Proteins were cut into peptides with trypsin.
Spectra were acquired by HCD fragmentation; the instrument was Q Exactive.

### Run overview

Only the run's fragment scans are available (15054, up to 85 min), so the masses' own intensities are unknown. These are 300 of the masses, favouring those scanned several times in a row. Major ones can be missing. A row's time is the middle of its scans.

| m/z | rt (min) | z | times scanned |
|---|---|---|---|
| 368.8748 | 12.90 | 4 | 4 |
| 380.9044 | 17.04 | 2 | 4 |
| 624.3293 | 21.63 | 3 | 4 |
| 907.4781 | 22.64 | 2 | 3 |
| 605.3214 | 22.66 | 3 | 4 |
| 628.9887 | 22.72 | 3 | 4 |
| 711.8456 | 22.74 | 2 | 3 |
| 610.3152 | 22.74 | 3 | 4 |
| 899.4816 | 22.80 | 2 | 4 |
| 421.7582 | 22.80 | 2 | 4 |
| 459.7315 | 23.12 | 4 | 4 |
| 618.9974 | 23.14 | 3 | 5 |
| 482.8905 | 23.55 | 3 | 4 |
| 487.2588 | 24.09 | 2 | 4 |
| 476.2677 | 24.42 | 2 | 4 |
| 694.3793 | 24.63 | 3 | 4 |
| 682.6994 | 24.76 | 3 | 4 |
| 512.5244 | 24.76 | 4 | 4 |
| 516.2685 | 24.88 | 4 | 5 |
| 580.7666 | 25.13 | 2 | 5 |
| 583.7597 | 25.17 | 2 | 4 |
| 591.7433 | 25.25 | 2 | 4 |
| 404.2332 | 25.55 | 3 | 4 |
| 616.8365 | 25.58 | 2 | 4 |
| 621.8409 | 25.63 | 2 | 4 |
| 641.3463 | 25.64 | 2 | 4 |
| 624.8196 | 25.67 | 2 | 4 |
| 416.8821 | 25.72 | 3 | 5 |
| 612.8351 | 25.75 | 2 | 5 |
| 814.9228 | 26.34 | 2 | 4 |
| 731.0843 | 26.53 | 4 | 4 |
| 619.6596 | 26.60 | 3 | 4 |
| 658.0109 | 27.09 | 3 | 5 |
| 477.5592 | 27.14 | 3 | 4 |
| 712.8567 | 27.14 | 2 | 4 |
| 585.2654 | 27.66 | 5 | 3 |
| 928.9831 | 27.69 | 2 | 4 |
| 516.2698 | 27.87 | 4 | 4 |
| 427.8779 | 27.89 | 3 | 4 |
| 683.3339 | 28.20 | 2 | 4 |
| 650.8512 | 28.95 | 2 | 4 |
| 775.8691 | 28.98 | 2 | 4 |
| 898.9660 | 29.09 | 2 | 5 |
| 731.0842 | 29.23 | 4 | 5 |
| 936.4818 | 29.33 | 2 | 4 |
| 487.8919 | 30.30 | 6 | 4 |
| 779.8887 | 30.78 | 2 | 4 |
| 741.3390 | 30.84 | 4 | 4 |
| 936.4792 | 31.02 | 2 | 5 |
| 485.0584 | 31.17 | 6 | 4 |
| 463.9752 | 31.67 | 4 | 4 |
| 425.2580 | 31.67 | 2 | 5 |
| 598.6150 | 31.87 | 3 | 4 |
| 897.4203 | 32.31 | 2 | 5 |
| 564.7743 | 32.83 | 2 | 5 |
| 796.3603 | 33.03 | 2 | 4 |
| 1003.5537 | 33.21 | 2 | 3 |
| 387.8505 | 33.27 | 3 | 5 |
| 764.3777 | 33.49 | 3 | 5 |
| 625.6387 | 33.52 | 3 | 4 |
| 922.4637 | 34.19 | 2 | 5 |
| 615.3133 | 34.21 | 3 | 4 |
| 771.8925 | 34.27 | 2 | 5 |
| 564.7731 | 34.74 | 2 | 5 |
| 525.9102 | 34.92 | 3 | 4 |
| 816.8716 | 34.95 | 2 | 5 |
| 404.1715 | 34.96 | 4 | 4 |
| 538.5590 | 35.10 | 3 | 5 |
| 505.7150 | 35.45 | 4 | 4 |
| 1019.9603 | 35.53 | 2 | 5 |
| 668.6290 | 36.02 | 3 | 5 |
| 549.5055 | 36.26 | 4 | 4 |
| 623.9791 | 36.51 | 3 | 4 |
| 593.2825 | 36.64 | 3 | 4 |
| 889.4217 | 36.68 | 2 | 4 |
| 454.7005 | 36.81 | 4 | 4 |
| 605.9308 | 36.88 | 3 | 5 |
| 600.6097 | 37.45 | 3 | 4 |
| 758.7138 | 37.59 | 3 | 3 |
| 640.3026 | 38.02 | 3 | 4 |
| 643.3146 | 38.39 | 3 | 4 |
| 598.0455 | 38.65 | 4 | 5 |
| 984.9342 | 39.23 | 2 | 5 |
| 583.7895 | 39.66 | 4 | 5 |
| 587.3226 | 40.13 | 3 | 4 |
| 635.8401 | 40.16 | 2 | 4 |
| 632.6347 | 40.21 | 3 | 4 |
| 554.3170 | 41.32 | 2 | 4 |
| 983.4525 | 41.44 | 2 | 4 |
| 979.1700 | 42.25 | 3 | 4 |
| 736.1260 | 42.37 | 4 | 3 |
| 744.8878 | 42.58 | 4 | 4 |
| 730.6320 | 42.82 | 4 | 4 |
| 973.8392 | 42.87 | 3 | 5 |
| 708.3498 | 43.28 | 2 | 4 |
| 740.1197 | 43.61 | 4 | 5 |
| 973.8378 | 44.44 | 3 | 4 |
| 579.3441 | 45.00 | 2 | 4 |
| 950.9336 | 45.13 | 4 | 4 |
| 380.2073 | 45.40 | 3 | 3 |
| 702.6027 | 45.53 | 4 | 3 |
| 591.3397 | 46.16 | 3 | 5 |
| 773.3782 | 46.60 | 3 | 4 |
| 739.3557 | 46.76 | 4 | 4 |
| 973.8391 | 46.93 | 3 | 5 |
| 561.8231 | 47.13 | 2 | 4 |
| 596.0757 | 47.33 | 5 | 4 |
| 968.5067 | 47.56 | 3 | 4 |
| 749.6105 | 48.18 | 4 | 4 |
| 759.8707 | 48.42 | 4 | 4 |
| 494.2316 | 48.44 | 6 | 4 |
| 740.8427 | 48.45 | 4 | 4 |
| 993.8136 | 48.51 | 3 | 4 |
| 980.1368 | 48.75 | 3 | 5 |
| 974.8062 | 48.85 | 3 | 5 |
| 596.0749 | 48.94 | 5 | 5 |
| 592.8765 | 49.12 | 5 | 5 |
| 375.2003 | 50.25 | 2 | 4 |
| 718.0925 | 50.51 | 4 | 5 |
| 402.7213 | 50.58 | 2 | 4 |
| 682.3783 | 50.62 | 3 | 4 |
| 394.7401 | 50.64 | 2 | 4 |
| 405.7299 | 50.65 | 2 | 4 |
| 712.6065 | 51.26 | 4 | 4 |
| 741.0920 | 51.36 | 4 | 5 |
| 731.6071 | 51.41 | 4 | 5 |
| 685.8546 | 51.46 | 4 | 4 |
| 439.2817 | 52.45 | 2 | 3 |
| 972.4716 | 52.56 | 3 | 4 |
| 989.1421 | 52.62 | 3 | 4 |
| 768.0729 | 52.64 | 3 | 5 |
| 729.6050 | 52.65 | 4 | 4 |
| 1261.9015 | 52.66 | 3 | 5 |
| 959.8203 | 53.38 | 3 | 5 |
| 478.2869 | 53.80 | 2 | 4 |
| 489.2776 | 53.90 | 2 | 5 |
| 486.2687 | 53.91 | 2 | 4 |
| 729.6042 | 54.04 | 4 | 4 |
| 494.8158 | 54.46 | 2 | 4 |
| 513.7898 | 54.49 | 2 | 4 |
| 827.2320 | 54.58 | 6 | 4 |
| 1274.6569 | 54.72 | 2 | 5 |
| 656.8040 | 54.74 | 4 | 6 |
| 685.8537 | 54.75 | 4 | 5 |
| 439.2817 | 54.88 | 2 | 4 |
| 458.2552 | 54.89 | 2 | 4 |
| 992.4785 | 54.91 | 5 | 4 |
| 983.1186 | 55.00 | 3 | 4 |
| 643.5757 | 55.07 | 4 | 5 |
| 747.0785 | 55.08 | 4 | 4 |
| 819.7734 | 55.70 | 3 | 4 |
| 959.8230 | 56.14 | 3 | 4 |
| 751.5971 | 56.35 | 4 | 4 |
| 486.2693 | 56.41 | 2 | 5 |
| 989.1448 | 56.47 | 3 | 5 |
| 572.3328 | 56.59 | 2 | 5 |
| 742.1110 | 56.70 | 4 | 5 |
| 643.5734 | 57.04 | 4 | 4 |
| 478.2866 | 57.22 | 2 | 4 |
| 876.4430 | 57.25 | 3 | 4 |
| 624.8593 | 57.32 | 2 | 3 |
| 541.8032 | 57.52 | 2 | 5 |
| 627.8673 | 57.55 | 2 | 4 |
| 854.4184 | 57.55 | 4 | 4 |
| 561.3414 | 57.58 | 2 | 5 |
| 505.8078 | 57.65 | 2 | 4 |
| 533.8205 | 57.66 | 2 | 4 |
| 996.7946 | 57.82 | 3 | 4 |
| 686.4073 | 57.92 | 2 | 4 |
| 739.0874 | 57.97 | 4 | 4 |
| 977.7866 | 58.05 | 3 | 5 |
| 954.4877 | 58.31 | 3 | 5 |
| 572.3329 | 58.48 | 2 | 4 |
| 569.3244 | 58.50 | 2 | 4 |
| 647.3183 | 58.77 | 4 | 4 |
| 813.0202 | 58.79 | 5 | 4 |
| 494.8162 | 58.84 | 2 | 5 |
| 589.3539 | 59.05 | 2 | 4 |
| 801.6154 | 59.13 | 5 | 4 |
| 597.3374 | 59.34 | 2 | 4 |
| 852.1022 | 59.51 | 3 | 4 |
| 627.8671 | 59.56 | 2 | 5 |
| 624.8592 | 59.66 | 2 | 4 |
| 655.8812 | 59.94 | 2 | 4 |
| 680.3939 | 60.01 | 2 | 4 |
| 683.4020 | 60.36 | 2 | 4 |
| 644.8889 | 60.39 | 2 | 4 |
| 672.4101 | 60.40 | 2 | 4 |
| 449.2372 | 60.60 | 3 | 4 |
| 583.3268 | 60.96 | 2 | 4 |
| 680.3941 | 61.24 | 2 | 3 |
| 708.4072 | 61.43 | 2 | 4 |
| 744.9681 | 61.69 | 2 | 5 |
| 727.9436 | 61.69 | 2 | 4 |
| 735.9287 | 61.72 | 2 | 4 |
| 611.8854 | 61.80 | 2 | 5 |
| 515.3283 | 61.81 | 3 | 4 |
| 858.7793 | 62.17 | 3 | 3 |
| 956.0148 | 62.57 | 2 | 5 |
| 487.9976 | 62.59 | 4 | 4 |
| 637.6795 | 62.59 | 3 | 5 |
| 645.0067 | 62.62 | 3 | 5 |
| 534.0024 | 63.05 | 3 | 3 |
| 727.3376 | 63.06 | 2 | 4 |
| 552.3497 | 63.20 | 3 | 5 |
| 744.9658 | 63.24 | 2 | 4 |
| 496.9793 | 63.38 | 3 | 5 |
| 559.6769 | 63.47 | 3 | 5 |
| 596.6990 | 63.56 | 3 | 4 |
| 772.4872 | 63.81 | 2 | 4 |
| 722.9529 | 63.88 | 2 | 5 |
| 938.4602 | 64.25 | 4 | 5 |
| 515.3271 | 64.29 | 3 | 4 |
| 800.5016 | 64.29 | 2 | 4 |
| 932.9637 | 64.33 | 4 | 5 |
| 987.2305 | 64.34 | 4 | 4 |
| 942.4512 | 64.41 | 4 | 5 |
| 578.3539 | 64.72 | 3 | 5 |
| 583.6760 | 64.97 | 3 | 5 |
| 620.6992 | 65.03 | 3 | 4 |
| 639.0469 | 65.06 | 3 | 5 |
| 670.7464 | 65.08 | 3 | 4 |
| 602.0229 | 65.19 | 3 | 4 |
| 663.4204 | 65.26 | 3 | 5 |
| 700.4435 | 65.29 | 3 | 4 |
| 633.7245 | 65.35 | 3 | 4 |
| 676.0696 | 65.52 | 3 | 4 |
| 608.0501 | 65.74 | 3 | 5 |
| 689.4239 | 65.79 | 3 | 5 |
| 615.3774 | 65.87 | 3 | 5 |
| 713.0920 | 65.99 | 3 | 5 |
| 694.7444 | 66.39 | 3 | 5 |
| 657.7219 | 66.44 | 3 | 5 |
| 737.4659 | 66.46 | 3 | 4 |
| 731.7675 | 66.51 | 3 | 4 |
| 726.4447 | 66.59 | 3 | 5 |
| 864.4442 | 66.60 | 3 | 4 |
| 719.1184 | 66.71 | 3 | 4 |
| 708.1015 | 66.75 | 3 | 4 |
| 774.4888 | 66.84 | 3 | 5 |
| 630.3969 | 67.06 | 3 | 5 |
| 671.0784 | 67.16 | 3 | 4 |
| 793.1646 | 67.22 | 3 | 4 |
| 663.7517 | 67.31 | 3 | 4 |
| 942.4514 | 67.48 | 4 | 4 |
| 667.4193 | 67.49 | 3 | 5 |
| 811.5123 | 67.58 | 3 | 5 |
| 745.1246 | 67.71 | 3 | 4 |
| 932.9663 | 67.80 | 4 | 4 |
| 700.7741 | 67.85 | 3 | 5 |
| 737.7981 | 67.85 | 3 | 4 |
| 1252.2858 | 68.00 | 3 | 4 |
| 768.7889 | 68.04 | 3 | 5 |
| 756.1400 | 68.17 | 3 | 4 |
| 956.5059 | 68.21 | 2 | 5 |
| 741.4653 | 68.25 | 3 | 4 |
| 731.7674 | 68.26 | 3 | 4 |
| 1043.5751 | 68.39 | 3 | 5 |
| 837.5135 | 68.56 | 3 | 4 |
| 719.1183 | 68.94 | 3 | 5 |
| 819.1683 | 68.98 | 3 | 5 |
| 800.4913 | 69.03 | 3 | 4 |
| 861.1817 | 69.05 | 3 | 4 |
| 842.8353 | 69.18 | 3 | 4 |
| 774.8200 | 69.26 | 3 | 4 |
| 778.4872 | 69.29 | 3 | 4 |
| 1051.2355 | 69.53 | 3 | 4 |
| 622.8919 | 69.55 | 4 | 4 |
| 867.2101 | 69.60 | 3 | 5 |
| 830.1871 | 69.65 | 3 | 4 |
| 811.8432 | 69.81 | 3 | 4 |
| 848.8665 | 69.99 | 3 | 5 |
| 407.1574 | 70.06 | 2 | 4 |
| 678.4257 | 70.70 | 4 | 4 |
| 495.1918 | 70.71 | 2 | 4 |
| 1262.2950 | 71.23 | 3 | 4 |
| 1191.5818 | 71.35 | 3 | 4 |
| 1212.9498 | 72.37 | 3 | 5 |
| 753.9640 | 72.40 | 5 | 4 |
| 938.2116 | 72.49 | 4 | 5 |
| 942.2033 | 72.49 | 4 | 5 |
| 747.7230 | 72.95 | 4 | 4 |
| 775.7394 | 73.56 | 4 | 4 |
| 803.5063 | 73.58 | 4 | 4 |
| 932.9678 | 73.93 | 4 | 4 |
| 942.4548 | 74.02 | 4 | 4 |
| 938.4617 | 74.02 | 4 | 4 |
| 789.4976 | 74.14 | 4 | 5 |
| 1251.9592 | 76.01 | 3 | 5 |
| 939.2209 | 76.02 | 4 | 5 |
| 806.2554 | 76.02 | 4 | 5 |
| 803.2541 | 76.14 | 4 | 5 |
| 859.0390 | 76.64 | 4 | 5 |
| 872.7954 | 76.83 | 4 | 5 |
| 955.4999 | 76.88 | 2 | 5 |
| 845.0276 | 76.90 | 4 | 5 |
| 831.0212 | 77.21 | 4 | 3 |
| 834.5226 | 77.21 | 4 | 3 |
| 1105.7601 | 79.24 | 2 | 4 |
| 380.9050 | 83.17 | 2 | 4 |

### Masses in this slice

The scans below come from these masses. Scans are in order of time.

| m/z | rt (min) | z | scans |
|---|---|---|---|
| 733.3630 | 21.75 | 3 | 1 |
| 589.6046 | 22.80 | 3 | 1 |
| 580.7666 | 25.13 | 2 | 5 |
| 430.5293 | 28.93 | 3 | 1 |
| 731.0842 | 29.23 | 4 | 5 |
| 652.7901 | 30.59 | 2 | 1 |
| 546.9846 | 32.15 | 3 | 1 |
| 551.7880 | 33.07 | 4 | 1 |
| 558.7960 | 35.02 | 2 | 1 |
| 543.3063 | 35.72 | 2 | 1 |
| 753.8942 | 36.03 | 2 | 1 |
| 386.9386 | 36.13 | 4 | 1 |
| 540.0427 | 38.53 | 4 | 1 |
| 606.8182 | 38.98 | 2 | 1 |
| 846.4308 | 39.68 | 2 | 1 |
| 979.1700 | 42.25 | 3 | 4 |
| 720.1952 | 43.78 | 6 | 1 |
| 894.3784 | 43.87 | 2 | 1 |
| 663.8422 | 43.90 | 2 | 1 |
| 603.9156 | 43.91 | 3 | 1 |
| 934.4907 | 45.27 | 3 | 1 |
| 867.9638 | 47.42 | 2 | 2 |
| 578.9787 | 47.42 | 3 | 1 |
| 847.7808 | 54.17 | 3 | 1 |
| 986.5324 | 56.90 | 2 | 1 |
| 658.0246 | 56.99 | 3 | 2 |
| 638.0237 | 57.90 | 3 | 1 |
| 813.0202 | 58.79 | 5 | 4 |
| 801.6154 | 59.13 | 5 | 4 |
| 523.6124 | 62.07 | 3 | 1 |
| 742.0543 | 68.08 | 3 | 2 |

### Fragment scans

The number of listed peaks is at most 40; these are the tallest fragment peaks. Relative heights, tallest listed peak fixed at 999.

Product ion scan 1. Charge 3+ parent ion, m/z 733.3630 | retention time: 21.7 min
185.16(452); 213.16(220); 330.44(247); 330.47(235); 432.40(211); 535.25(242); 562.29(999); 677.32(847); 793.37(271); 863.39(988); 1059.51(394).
Peak labels: [(562.29, "y6"), (677.32, "y7"), (863.39, "y9"), (1059.51, "y11"), (213.16, "b2"), (185.16, "a2")]
Suggested sequence: IVTQGYGKEYPVADN[+0.9840]GSVSGR
Conf.: 90%

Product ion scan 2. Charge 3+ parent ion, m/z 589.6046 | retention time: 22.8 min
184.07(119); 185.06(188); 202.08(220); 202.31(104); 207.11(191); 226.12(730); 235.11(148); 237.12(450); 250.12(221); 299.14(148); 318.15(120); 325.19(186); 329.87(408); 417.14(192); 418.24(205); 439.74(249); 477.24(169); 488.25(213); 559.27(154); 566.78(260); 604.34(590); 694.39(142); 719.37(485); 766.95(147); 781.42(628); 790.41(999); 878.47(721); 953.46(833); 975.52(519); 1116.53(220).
Peak labels: [(418.24, "y3"), (604.34, "y5"), (719.37, "y6"), (790.41, "y7"), (953.46, "y8"), (477.24, "y8^2+"), (1116.53, "y9"), (202.08, "b2"), (184.07, "b2-H2O"), (185.06, "b2-NH3"), (207.11, "int(YA-CO)"), (235.11, "int(YA)")]
Suggested sequence: SNNYATYYADSVKDR
Conf.: 99%

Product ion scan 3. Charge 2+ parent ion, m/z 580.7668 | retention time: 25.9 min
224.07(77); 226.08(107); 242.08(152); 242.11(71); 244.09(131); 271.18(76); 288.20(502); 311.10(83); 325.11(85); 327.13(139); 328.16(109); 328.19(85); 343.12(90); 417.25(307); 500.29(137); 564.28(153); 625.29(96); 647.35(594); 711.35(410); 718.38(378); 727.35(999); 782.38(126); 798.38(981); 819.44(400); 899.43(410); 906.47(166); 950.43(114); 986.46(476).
Peak labels: [(288.20, "y2"), (417.25, "y3"), (564.28, "y4"), (727.35, "y5"), (798.38, "y6"), (899.43, "y7"), (986.46, "y8"), (271.18, "y2-NH3"), (500.29, "y4-CH4SO"), (244.09, "b3-H2O"), (311.10, "int(YM[+15.9949])")]
Suggested sequence: SSSTAYM[+15.9949]ELR
Conf.: 99%

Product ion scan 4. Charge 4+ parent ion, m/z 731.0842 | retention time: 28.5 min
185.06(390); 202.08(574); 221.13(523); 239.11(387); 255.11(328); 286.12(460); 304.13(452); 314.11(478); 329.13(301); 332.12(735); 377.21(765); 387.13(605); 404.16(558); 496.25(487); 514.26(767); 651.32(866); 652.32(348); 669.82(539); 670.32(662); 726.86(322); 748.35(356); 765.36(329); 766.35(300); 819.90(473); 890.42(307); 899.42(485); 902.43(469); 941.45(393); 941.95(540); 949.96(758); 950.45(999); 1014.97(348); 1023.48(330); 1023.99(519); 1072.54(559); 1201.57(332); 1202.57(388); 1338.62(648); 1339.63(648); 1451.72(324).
Peak labels: -
Suggested sequence: unknown

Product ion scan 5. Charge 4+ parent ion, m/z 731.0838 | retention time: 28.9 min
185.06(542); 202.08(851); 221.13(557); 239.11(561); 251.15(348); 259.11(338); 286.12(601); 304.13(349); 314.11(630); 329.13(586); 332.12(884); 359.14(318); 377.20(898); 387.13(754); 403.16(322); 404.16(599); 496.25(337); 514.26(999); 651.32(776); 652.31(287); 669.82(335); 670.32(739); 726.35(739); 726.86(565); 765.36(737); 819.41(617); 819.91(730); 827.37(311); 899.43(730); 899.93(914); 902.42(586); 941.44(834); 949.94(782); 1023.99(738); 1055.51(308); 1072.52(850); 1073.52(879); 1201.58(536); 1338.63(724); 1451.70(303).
Peak labels: -
Suggested sequence: no confident match

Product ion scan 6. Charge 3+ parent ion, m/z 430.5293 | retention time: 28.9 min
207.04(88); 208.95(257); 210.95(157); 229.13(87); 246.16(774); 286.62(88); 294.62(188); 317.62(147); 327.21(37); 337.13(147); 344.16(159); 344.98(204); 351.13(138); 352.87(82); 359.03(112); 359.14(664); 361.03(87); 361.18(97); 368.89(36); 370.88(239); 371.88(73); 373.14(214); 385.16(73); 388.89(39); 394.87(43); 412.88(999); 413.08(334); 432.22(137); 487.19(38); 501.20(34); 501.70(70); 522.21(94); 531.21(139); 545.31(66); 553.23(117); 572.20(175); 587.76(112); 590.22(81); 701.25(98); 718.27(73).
Peak labels: [(246.16, "y2"), (361.18, "y3"), (432.22, "y4"), (545.31, "y5"), (553.23, "y9^2+"), (229.13, "y2-NH3"), (344.16, "y3-NH3")]
Suggested sequence: ALYETELADAR and a calcium ion in place of two protons (+37.947 Da), position not fixed by the fragments
Conf.: 90%

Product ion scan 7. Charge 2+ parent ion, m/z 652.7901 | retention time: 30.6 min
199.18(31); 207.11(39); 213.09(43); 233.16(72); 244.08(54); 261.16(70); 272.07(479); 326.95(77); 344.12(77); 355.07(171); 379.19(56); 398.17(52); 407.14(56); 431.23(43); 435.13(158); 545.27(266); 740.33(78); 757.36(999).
Peak labels: [(431.23, "y4"), (545.27, "y5"), (757.36, "y7"), (379.19, "y7^2+"), (272.07, "b2"), (435.13, "b3"), (740.33, "y7-NH3"), (244.08, "a2"), (407.14, "a3"), (213.09, "int(PD)"), (398.17, "int(PDNA)")]
Suggested sequence: [-17.0265]-QC[+57.0215]YLPDNAQGR
Conf.: 99%

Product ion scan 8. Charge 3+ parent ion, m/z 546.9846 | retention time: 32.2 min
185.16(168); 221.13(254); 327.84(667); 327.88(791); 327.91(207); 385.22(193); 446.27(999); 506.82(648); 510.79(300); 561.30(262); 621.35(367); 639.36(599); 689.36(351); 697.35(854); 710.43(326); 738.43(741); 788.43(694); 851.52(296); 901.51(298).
Peak labels: [(446.27, "y4"), (561.30, "y5"), (689.36, "y6"), (788.43, "y7"), (901.51, "y8"), (639.36, "b7"), (738.43, "b8"), (851.52, "b9"), (621.35, "b7-H2O"), (710.43, "a8")]
Suggested sequence: GRGPVATVLVQDGTLR
Conf.: 90%

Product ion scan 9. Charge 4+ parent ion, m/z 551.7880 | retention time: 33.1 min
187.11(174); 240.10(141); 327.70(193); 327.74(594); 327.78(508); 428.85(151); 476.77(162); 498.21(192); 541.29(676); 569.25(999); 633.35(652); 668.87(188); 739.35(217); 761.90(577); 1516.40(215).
Peak labels: [(498.21, "y3"), (569.25, "y4"), (739.35, "y6"), (476.77, "b9^2+"), (541.29, "b10^2+"), (633.35, "b12^2+"), (668.87, "b13^2+"), (761.90, "b15^2+")]
Suggested sequence: RLPLGGSRDEIAAEGIAC[+57.0215]YR
Conf.: 90%

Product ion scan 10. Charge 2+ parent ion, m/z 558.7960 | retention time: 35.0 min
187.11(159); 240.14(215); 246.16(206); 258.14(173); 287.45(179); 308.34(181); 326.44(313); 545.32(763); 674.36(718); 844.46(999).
Peak labels: [(246.16, "y2"), (545.32, "y4"), (674.36, "y5"), (844.46, "y7")]
Suggested sequence: SGQGLEWIAR
Conf.: 90%

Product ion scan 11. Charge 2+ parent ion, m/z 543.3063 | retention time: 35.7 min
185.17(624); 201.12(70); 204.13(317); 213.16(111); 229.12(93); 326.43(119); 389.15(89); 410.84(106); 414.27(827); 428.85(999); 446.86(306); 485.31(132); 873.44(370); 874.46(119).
Peak labels: [(204.13, "y2"), (414.27, "y4"), (485.31, "y5"), (873.44, "y8"), (213.16, "b2"), (185.17, "a2"), (201.12, "int(ID-CO)"), (229.12, "int(ID)"), (389.15, "int(DLC[+57.0215])")]
Suggested sequence: VIDLC[+57.0215]APIGK
Conf.: 90%

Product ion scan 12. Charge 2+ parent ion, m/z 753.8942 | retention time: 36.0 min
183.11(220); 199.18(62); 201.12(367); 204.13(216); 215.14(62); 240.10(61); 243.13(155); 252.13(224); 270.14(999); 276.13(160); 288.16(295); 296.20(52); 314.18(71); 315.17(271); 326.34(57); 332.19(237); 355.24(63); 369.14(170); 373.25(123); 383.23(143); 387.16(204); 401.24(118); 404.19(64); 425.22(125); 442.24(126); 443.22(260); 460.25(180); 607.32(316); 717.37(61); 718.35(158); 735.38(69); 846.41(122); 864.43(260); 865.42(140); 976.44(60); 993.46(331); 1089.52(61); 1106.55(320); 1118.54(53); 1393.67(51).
Peak labels: [(204.13, "y2"), (332.19, "y3"), (460.25, "y4"), (607.32, "y5"), (735.38, "y6"), (864.43, "y7"), (993.46, "y8"), (1106.55, "y9"), (201.12, "b2"), (288.16, "b3"), (401.24, "b4"), (314.18, "y3-H2O"), (315.17, "y3-NH3"), (442.24, "y4-H2O"), (443.22, "y4-NH3"), (718.35, "y6-NH3"), (846.41, "y7-H2O"), (976.44, "y8-NH3"), (1089.52, "y9-NH3"), (183.11, "b2-H2O"), (270.14, "b3-H2O"), (383.23, "b4-H2O"), (373.25, "a4"), (215.14, "int(LE-CO)"), (243.13, "int(LE)"), (276.13, "int(QF)"), (404.19, "int(QFQ)")]
Suggested sequence: ISSLLEEQFQQGK
Conf.: 99%

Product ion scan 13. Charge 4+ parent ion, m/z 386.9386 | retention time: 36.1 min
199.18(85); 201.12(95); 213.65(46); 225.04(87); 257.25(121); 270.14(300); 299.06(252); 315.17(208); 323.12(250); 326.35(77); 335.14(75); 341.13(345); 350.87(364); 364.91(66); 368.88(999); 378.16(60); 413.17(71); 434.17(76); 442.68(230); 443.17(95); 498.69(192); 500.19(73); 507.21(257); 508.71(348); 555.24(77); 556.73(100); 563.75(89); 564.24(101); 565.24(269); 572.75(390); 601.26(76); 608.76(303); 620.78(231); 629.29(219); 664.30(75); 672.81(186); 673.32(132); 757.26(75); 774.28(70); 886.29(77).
Peak labels: [(572.75, "y9^2+"), (629.29, "y10^2+"), (672.81, "y11^2+"), (201.12, "b2"), (315.17, "y3-NH3"), (507.21, "y8-H2O^2+"), (563.75, "y9-H2O^2+"), (564.24, "y9-NH3^2+"), (620.78, "y10-NH3^2+"), (664.30, "y11-NH3^2+"), (270.14, "b3-H2O")]
Suggested sequence: ISSLLEEQFQQGK + a calcium ion in place of two protons (+37.947 Da) (site open)
Conf.: 30%

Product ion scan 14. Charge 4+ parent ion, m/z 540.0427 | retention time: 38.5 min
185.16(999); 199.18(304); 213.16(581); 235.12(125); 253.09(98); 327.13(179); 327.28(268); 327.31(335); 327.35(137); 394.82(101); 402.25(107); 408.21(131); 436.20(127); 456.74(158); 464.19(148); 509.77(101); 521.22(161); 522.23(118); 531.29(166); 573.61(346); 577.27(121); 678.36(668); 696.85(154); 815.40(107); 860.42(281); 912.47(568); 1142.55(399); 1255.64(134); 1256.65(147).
Peak labels: [(402.25, "y3"), (531.29, "y4"), (678.36, "y5"), (408.21, "y6^2+"), (912.47, "y7"), (456.74, "y7^2+"), (1142.55, "y9"), (1255.64, "y10"), (696.85, "y11^2+"), (573.61, "y14^3+"), (213.16, "b2"), (185.16, "a2"), (235.12, "int(PH)"), (253.09, "int(DH)"), (327.13, "int(PND)"), (464.19, "int(PNDH)"), (577.27, "int(PNDHL)"), (1256.65, "y10 isotope")]
Suggested sequence: IVILPNDHLETPHFEVQR
Conf.: 99%

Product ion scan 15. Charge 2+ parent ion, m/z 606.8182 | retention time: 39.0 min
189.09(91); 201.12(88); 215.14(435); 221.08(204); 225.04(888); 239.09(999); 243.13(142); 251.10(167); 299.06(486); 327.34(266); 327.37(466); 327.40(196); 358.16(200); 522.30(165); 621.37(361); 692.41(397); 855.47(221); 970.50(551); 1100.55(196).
Peak labels: [(522.30, "y4"), (621.37, "y5"), (692.41, "y6"), (855.47, "y7"), (970.50, "y8"), (243.13, "b2"), (358.16, "b3"), (215.14, "a2")]
Suggested sequence: IEDYAVAYLR
Conf.: 99%

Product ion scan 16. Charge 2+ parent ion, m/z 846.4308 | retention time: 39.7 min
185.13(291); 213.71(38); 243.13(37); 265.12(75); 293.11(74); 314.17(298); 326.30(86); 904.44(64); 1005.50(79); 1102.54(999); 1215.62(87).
Peak labels: [(1102.54, "y9"), (1215.62, "y10"), (243.13, "b2"), (904.44, "b8"), (185.13, "int(LA)")]
Suggested sequence: LESFLAQDQDLKER
Conf.: 90%

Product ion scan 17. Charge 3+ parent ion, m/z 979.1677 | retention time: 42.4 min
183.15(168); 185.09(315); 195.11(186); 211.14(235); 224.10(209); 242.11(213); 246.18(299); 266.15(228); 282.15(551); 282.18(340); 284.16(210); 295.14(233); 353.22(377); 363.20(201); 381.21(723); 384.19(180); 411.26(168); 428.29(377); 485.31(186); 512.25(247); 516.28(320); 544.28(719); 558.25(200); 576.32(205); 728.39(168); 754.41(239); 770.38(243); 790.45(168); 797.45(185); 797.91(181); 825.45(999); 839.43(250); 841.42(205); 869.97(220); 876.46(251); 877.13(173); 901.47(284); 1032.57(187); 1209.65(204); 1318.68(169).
Peak labels: -
Suggested sequence: no peptide assigned

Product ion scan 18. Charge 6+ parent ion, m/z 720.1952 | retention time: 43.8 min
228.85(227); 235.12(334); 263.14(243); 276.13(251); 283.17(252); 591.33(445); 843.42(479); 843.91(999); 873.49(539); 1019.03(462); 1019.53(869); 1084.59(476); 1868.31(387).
Peak labels: [(591.33, "y5"), (873.49, "y8"), (1084.59, "y10"), (1019.03, "y19^2+"), (276.13, "b2"), (283.17, "int(PGK)"), (1019.53, "y19^2+ isotope")]
Suggested sequence: FQM[+15.9949]SLPGHEDC[+57.0215]GTILIVYSIPHGIQGPEHPNPGKPFTAR isolated at M+2
Conf.: 40%
Could also be: FQMSLP[+15.9949]GHEDC[+57.0215]GTILIVYSIPHGIQGPEHPNPGKPFTAR isolated at M+2, 15%
Positional isomers that this scan does not fully resolve.

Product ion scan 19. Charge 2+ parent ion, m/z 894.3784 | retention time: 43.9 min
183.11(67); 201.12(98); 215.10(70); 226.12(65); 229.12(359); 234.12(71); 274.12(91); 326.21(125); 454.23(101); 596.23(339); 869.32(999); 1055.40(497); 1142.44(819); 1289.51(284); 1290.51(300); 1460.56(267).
Peak labels: [(596.23, "y4"), (869.32, "y7"), (1055.40, "y8"), (1142.44, "y9"), (1289.51, "y10"), (1460.56, "y12"), (229.12, "b2"), (201.12, "a2"), (215.10, "int(DV)"), (274.12, "int(SW)"), (1290.51, "y10 isotope")]
Suggested sequence: LDVGNFSWGSEC[+57.0215]C[+57.0215]TR
Conf.: 99%

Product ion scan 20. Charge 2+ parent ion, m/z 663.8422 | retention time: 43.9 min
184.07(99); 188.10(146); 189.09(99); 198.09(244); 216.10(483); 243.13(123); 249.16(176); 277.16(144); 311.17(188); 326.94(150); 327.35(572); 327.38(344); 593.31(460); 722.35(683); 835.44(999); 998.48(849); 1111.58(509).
Peak labels: [(593.31, "y5"), (722.35, "y6"), (835.44, "y7"), (998.48, "y8"), (1111.58, "y9"), (216.10, "b2"), (198.09, "b2-H2O"), (311.17, "b3-H2O"), (188.10, "a2"), (243.13, "int(LE)"), (249.16, "int(LY-CO)"), (277.16, "int(LY)")]
Suggested sequence: NTLYLEMSSLR
Conf.: 99%

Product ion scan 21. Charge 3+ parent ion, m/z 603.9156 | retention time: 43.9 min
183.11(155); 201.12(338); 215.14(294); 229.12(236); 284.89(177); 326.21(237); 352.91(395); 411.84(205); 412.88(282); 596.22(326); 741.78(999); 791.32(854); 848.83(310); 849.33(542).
Peak labels: [(741.78, "y12^2+"), (791.32, "y13^2+"), (848.83, "y14^2+"), (229.12, "b2"), (201.12, "a2"), (849.33, "y14^2+ isotope")]
Suggested sequence: LDVGNFSWGSEC[+57.0215]C[+57.0215]TR, carrying a sodium ion in place of a proton (+21.982 Da) at an undetermined site
Conf.: 40%

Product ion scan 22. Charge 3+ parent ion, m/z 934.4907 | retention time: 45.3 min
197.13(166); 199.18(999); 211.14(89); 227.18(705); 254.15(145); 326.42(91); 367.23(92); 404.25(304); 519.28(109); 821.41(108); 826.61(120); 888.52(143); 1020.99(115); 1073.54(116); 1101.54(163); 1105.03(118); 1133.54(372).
Peak labels: [(404.25, "y4"), (519.28, "y5"), (888.52, "y8"), (1020.99, "y18^2+"), (1105.03, "y20^2+"), (1133.54, "y21^2+"), (227.18, "b2"), (1101.54, "y21-CH4SO^2+"), (199.18, "a2"), (197.13, "int(PV)"), (211.14, "int(LP)"), (254.15, "int(PVG)"), (367.23, "int(LPVG)")]
Suggested sequence: LILPVGPAGGN[+0.9840]QM[+15.9949]LEQYDKLQDGSIK
Conf.: 45%
Could also be: LILPVGPAGGNQ[+0.9840]M[+15.9949]LEQYDKLQDGSIK, 20%; LILPVGPAGGNQM[+15.9949]LEQ[+0.9840]YDKLQDGSIK, 20%
Positional isomers that this scan does not fully resolve.

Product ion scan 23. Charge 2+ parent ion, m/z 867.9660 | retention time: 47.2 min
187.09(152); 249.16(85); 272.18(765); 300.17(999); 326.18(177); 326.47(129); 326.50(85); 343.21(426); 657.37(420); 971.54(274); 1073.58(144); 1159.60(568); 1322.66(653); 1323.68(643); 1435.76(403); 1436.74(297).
Peak labels: [(343.21, "y3"), (657.37, "y7"), (1159.60, "y12"), (1435.76, "y14"), (300.17, "b2"), (326.18, "y3-NH3"), (272.18, "a2")]
Suggested sequence: LWIYSTSNLASGVPAR
Conf.: 90%

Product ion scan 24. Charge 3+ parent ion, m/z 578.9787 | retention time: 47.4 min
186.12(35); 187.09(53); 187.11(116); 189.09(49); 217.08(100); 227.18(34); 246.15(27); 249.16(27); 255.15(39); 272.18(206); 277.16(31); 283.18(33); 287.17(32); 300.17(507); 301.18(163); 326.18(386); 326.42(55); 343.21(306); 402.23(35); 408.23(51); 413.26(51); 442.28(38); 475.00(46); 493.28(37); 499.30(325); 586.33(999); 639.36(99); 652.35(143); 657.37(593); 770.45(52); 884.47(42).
The same neutral mass as scan 23, at another charge and at about the same time. The peaks in common include scan 23's b2, y3 and y7.
Peak labels: [(246.15, "y2"), (343.21, "y3"), (442.28, "y4"), (499.30, "y5"), (586.33, "y6"), (657.37, "y7"), (770.45, "y8"), (300.17, "b2"), (413.26, "b3"), (326.18, "y3-NH3"), (639.36, "y7-H2O"), (272.18, "a2"), (189.09, "int(ST)"), (249.16, "int(IY-CO)"), (277.16, "int(IY)")]
Suggested sequence: LWIYSTSNLASGVPAR
Conf.: 99%

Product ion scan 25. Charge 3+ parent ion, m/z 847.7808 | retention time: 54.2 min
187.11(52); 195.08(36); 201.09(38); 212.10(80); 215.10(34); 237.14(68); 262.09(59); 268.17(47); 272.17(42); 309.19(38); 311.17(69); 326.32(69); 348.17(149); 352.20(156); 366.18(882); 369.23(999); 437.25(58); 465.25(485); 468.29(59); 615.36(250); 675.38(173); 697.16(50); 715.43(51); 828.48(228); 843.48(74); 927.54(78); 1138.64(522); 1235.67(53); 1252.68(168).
Peak labels: [(272.17, "y2"), (369.23, "y3"), (468.29, "y4"), (615.36, "y5"), (828.48, "y7"), (927.54, "y8"), (1138.64, "y10"), (1252.68, "y11"), (366.18, "b3"), (465.25, "b4"), (675.38, "b6"), (843.48, "b8"), (352.20, "y3-NH3"), (348.17, "b3-H2O"), (437.25, "a4"), (201.09, "int(AE)"), (212.10, "int(NP)"), (237.14, "int(HV)"), (262.09, "int(M[+15.9949]N)"), (268.17, "int(PAV)"), (311.17, "int(PNV)")]
Suggested sequence: DLHVPIPAVAEM[+15.9949]NPNVNVFVPPR
Conf.: 99%

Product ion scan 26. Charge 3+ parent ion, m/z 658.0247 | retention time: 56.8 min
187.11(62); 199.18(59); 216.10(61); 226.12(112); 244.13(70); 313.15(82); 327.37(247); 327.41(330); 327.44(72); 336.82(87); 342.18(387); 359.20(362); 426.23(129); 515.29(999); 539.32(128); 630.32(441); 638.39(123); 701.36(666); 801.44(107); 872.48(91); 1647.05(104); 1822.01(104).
Peak labels: [(359.20, "y3"), (515.29, "y5"), (630.32, "y6"), (701.36, "y7"), (313.15, "b3"), (426.23, "b4"), (539.32, "b5"), (638.39, "b6"), (801.44, "b7"), (872.48, "b8"), (342.18, "y3-NH3"), (216.10, "int(TN)"), (226.12, "int(PQ)"), (244.13, "int(AAT)")]
Suggested sequence: SPQLLVYAATNLADGVPSR
Conf.: 99%

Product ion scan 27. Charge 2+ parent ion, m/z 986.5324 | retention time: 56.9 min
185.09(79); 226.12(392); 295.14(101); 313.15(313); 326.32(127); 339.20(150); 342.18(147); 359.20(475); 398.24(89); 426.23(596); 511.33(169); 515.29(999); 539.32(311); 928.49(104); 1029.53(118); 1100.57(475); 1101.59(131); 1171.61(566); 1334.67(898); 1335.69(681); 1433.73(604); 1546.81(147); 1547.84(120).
The same neutral mass as scan 26, in a different charge state and at about the same time. The peaks in common include that scan's b3, b4, b5, y3 and y5.
Peak labels: [(359.20, "y3"), (515.29, "y5"), (928.49, "y9"), (1029.53, "y10"), (1100.57, "y11"), (1171.61, "y12"), (1334.67, "y13"), (1433.73, "y14"), (1546.81, "y15"), (185.09, "b2"), (313.15, "b3"), (426.23, "b4"), (539.32, "b5"), (342.18, "y3-NH3"), (295.14, "b3-H2O"), (511.33, "a5"), (226.12, "int(PQ)"), (339.20, "int(PQL)")]
Suggested sequence: SPQLLVYAATNLADGVPSR
Conf.: 99%

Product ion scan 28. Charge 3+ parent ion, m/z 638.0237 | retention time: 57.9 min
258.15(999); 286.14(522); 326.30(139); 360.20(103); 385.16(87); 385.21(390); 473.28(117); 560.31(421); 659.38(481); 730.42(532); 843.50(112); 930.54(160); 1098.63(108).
Peak labels: [(360.20, "y3"), (473.28, "y4"), (560.31, "y5"), (659.38, "y6"), (730.42, "y7"), (843.50, "y8"), (930.54, "y9"), (1098.63, "y11"), (286.14, "b3"), (385.21, "b4"), (258.15, "a3")]
Suggested sequence: GDIVLTQSPASLAVSLGQR
Conf.: 99%

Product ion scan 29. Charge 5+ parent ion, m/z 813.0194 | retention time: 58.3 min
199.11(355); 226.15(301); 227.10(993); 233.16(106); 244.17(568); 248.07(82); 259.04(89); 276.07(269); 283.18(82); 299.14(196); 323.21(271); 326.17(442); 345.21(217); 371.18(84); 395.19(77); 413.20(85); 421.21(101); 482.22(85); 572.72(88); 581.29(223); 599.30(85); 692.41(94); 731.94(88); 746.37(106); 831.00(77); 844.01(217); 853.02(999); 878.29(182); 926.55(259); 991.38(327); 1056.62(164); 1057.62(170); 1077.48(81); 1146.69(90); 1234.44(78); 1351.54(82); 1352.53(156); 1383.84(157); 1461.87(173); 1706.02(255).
Peak labels: [(244.17, "y2"), (345.21, "y3"), (853.02, "y15^2+"), (926.55, "y16^2+"), (1056.62, "y18^2+"), (276.07, "b2"), (878.29, "b7"), (991.38, "b8"), (1351.54, "b11"), (226.15, "y2-H2O"), (844.01, "y15-H2O^2+"), (1234.44, "b10-H2O"), (248.07, "a2"), (199.11, "int(TP)"), (227.10, "int(PE)"), (283.18, "int(PK[+57.0215])"), (323.21, "int(PPK)"), (326.17, "int(VPE)"), (371.18, "int(PC[+57.0215]I)"), (413.20, "int(PEVS)"), (421.21, "int(SSVF)")]
Suggested sequence: DC[+57.0215]GC[+57.0215]KPC[+57.0215]IC[+57.0215]TVPEVSSVFIFPPKPK[+57.0215]DVLTITLTPK
Conf.: 15%
Could also be: DC[+57.0215]GC[+57.0215]KPC[+57.0215]IC[+57.0215]TVPEVSSVFIFPPK[+57.0215]PKDVLTITLTPK, 15%
Positional isomers that this scan does not fully resolve.

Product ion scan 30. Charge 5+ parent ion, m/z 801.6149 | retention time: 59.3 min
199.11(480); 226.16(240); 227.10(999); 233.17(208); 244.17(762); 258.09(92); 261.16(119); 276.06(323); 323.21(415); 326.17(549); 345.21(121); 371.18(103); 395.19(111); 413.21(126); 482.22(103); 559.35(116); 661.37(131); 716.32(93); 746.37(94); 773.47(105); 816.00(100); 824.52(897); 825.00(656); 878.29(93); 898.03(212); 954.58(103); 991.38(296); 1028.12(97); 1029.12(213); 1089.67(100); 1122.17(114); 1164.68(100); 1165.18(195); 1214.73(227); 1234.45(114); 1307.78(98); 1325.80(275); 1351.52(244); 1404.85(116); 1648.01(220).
Peak labels: [(244.17, "y2"), (345.21, "y3"), (559.35, "y5"), (773.47, "y7"), (1325.80, "y12"), (1648.01, "y15"), (824.52, "y15^2+"), (898.03, "y16^2+"), (954.58, "y17^2+"), (1028.12, "y18^2+"), (1164.68, "y21^2+"), (276.06, "b2"), (878.29, "b7"), (991.38, "b8"), (1351.52, "b11"), (226.16, "y2-H2O"), (1307.78, "y12-H2O"), (816.00, "y15-NH3^2+"), (1234.45, "b10-H2O"), (199.11, "int(TP)"), (227.10, "int(PE)"), (233.17, "int(FI-CO)"), (258.09, "int(PC[+57.0215])"), (261.16, "int(FI)"), (323.21, "int(PPK)"), (326.17, "int(VPE)"), (371.18, "int(PC[+57.0215]I)"), (413.21, "int(PEVS)"), (1165.18, "y21^2+ isotope")]
Suggested sequence: DC[+57.0215]GC[+57.0215]KPC[+57.0215]IC[+57.0215]TVPEVSSVFIFPPKPKDVLTITLTPK
Conf.: 90%

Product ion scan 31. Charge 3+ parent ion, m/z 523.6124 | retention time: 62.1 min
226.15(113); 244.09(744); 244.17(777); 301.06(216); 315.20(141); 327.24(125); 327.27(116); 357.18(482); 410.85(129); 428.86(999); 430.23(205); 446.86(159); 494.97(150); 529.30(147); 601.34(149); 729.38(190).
Peak labels: [(244.17, "y2"), (315.20, "y3"), (430.23, "y4"), (529.30, "y5"), (729.38, "y7"), (244.09, "b2"), (357.18, "b3"), (226.15, "y2-H2O")]
Suggested sequence: DQLIADLAEAVDAPK
Conf.: 99%

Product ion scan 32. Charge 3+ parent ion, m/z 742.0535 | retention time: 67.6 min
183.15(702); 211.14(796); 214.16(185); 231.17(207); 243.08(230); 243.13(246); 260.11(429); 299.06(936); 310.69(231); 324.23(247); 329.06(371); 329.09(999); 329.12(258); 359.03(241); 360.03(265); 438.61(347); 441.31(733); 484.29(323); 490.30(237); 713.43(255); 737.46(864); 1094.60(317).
Peak labels: -
Suggested sequence: not identified

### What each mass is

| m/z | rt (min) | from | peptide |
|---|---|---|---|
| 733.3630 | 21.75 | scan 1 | IVTQGYGKEYPVADN[+0.9840]GSVSGR |
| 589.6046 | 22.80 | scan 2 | SNNYATYYADSVKDR |
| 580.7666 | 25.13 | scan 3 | SSSTAYM[+15.9949]ELR |
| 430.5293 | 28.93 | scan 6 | ALYETELADAR with a calcium ion in place of two protons (+37.947 Da); the site is not settled |
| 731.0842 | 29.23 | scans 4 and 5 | no label |
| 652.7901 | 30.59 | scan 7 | [-17.0265]-QC[+57.0215]YLPDNAQGR |
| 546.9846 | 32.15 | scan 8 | GRGPVATVLVQDGTLR |
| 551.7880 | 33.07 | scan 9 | RLPLGGSRDEIAAEGIAC[+57.0215]YR |
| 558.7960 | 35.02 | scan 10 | SGQGLEWIAR |
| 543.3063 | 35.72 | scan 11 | VIDLC[+57.0215]APIGK |
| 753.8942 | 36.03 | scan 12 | ISSLLEEQFQQGK |
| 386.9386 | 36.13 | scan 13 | ISSLLEEQFQQGK with a calcium ion in place of two protons (+37.947 Da) (unlocalised) (only a guess) |
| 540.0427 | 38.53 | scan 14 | IVILPNDHLETPHFEVQR |
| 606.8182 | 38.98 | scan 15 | IEDYAVAYLR |
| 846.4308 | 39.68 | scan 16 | LESFLAQDQDLKER |
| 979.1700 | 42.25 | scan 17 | no label |
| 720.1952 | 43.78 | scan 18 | FQM[+15.9949]SLPGHEDC[+57.0215]GTILIVYSIPHGIQGPEHPNPGKPFTAR isolated at M+2 (only a guess) |
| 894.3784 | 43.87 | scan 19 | LDVGNFSWGSEC[+57.0215]C[+57.0215]TR |
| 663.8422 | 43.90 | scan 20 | NTLYLEMSSLR |
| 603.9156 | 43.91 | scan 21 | LDVGNFSWGSEC[+57.0215]C[+57.0215]TR plus a sodium ion in place of a proton (+21.982 Da), site not determined (only a guess) |
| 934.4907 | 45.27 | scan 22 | LILPVGPAGGN[+0.9840]QM[+15.9949]LEQYDKLQDGSIK (only a guess) |
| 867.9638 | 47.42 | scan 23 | LWIYSTSNLASGVPAR |
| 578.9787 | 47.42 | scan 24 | LWIYSTSNLASGVPAR |
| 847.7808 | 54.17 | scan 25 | DLHVPIPAVAEM[+15.9949]NPNVNVFVPPR |
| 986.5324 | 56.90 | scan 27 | SPQLLVYAATNLADGVPSR |
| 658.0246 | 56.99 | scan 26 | SPQLLVYAATNLADGVPSR |
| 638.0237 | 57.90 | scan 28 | GDIVLTQSPASLAVSLGQR |
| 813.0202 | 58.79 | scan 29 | DC[+57.0215]GC[+57.0215]KPC[+57.0215]IC[+57.0215]TVPEVSSVFIFPPKPK[+57.0215]DVLTITLTPK (only a guess) |
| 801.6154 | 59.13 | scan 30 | DC[+57.0215]GC[+57.0215]KPC[+57.0215]IC[+57.0215]TVPEVSSVFIFPPKPKDVLTITLTPK |
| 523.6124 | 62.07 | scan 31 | DQLIADLAEAVDAPK |
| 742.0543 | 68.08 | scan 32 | no label |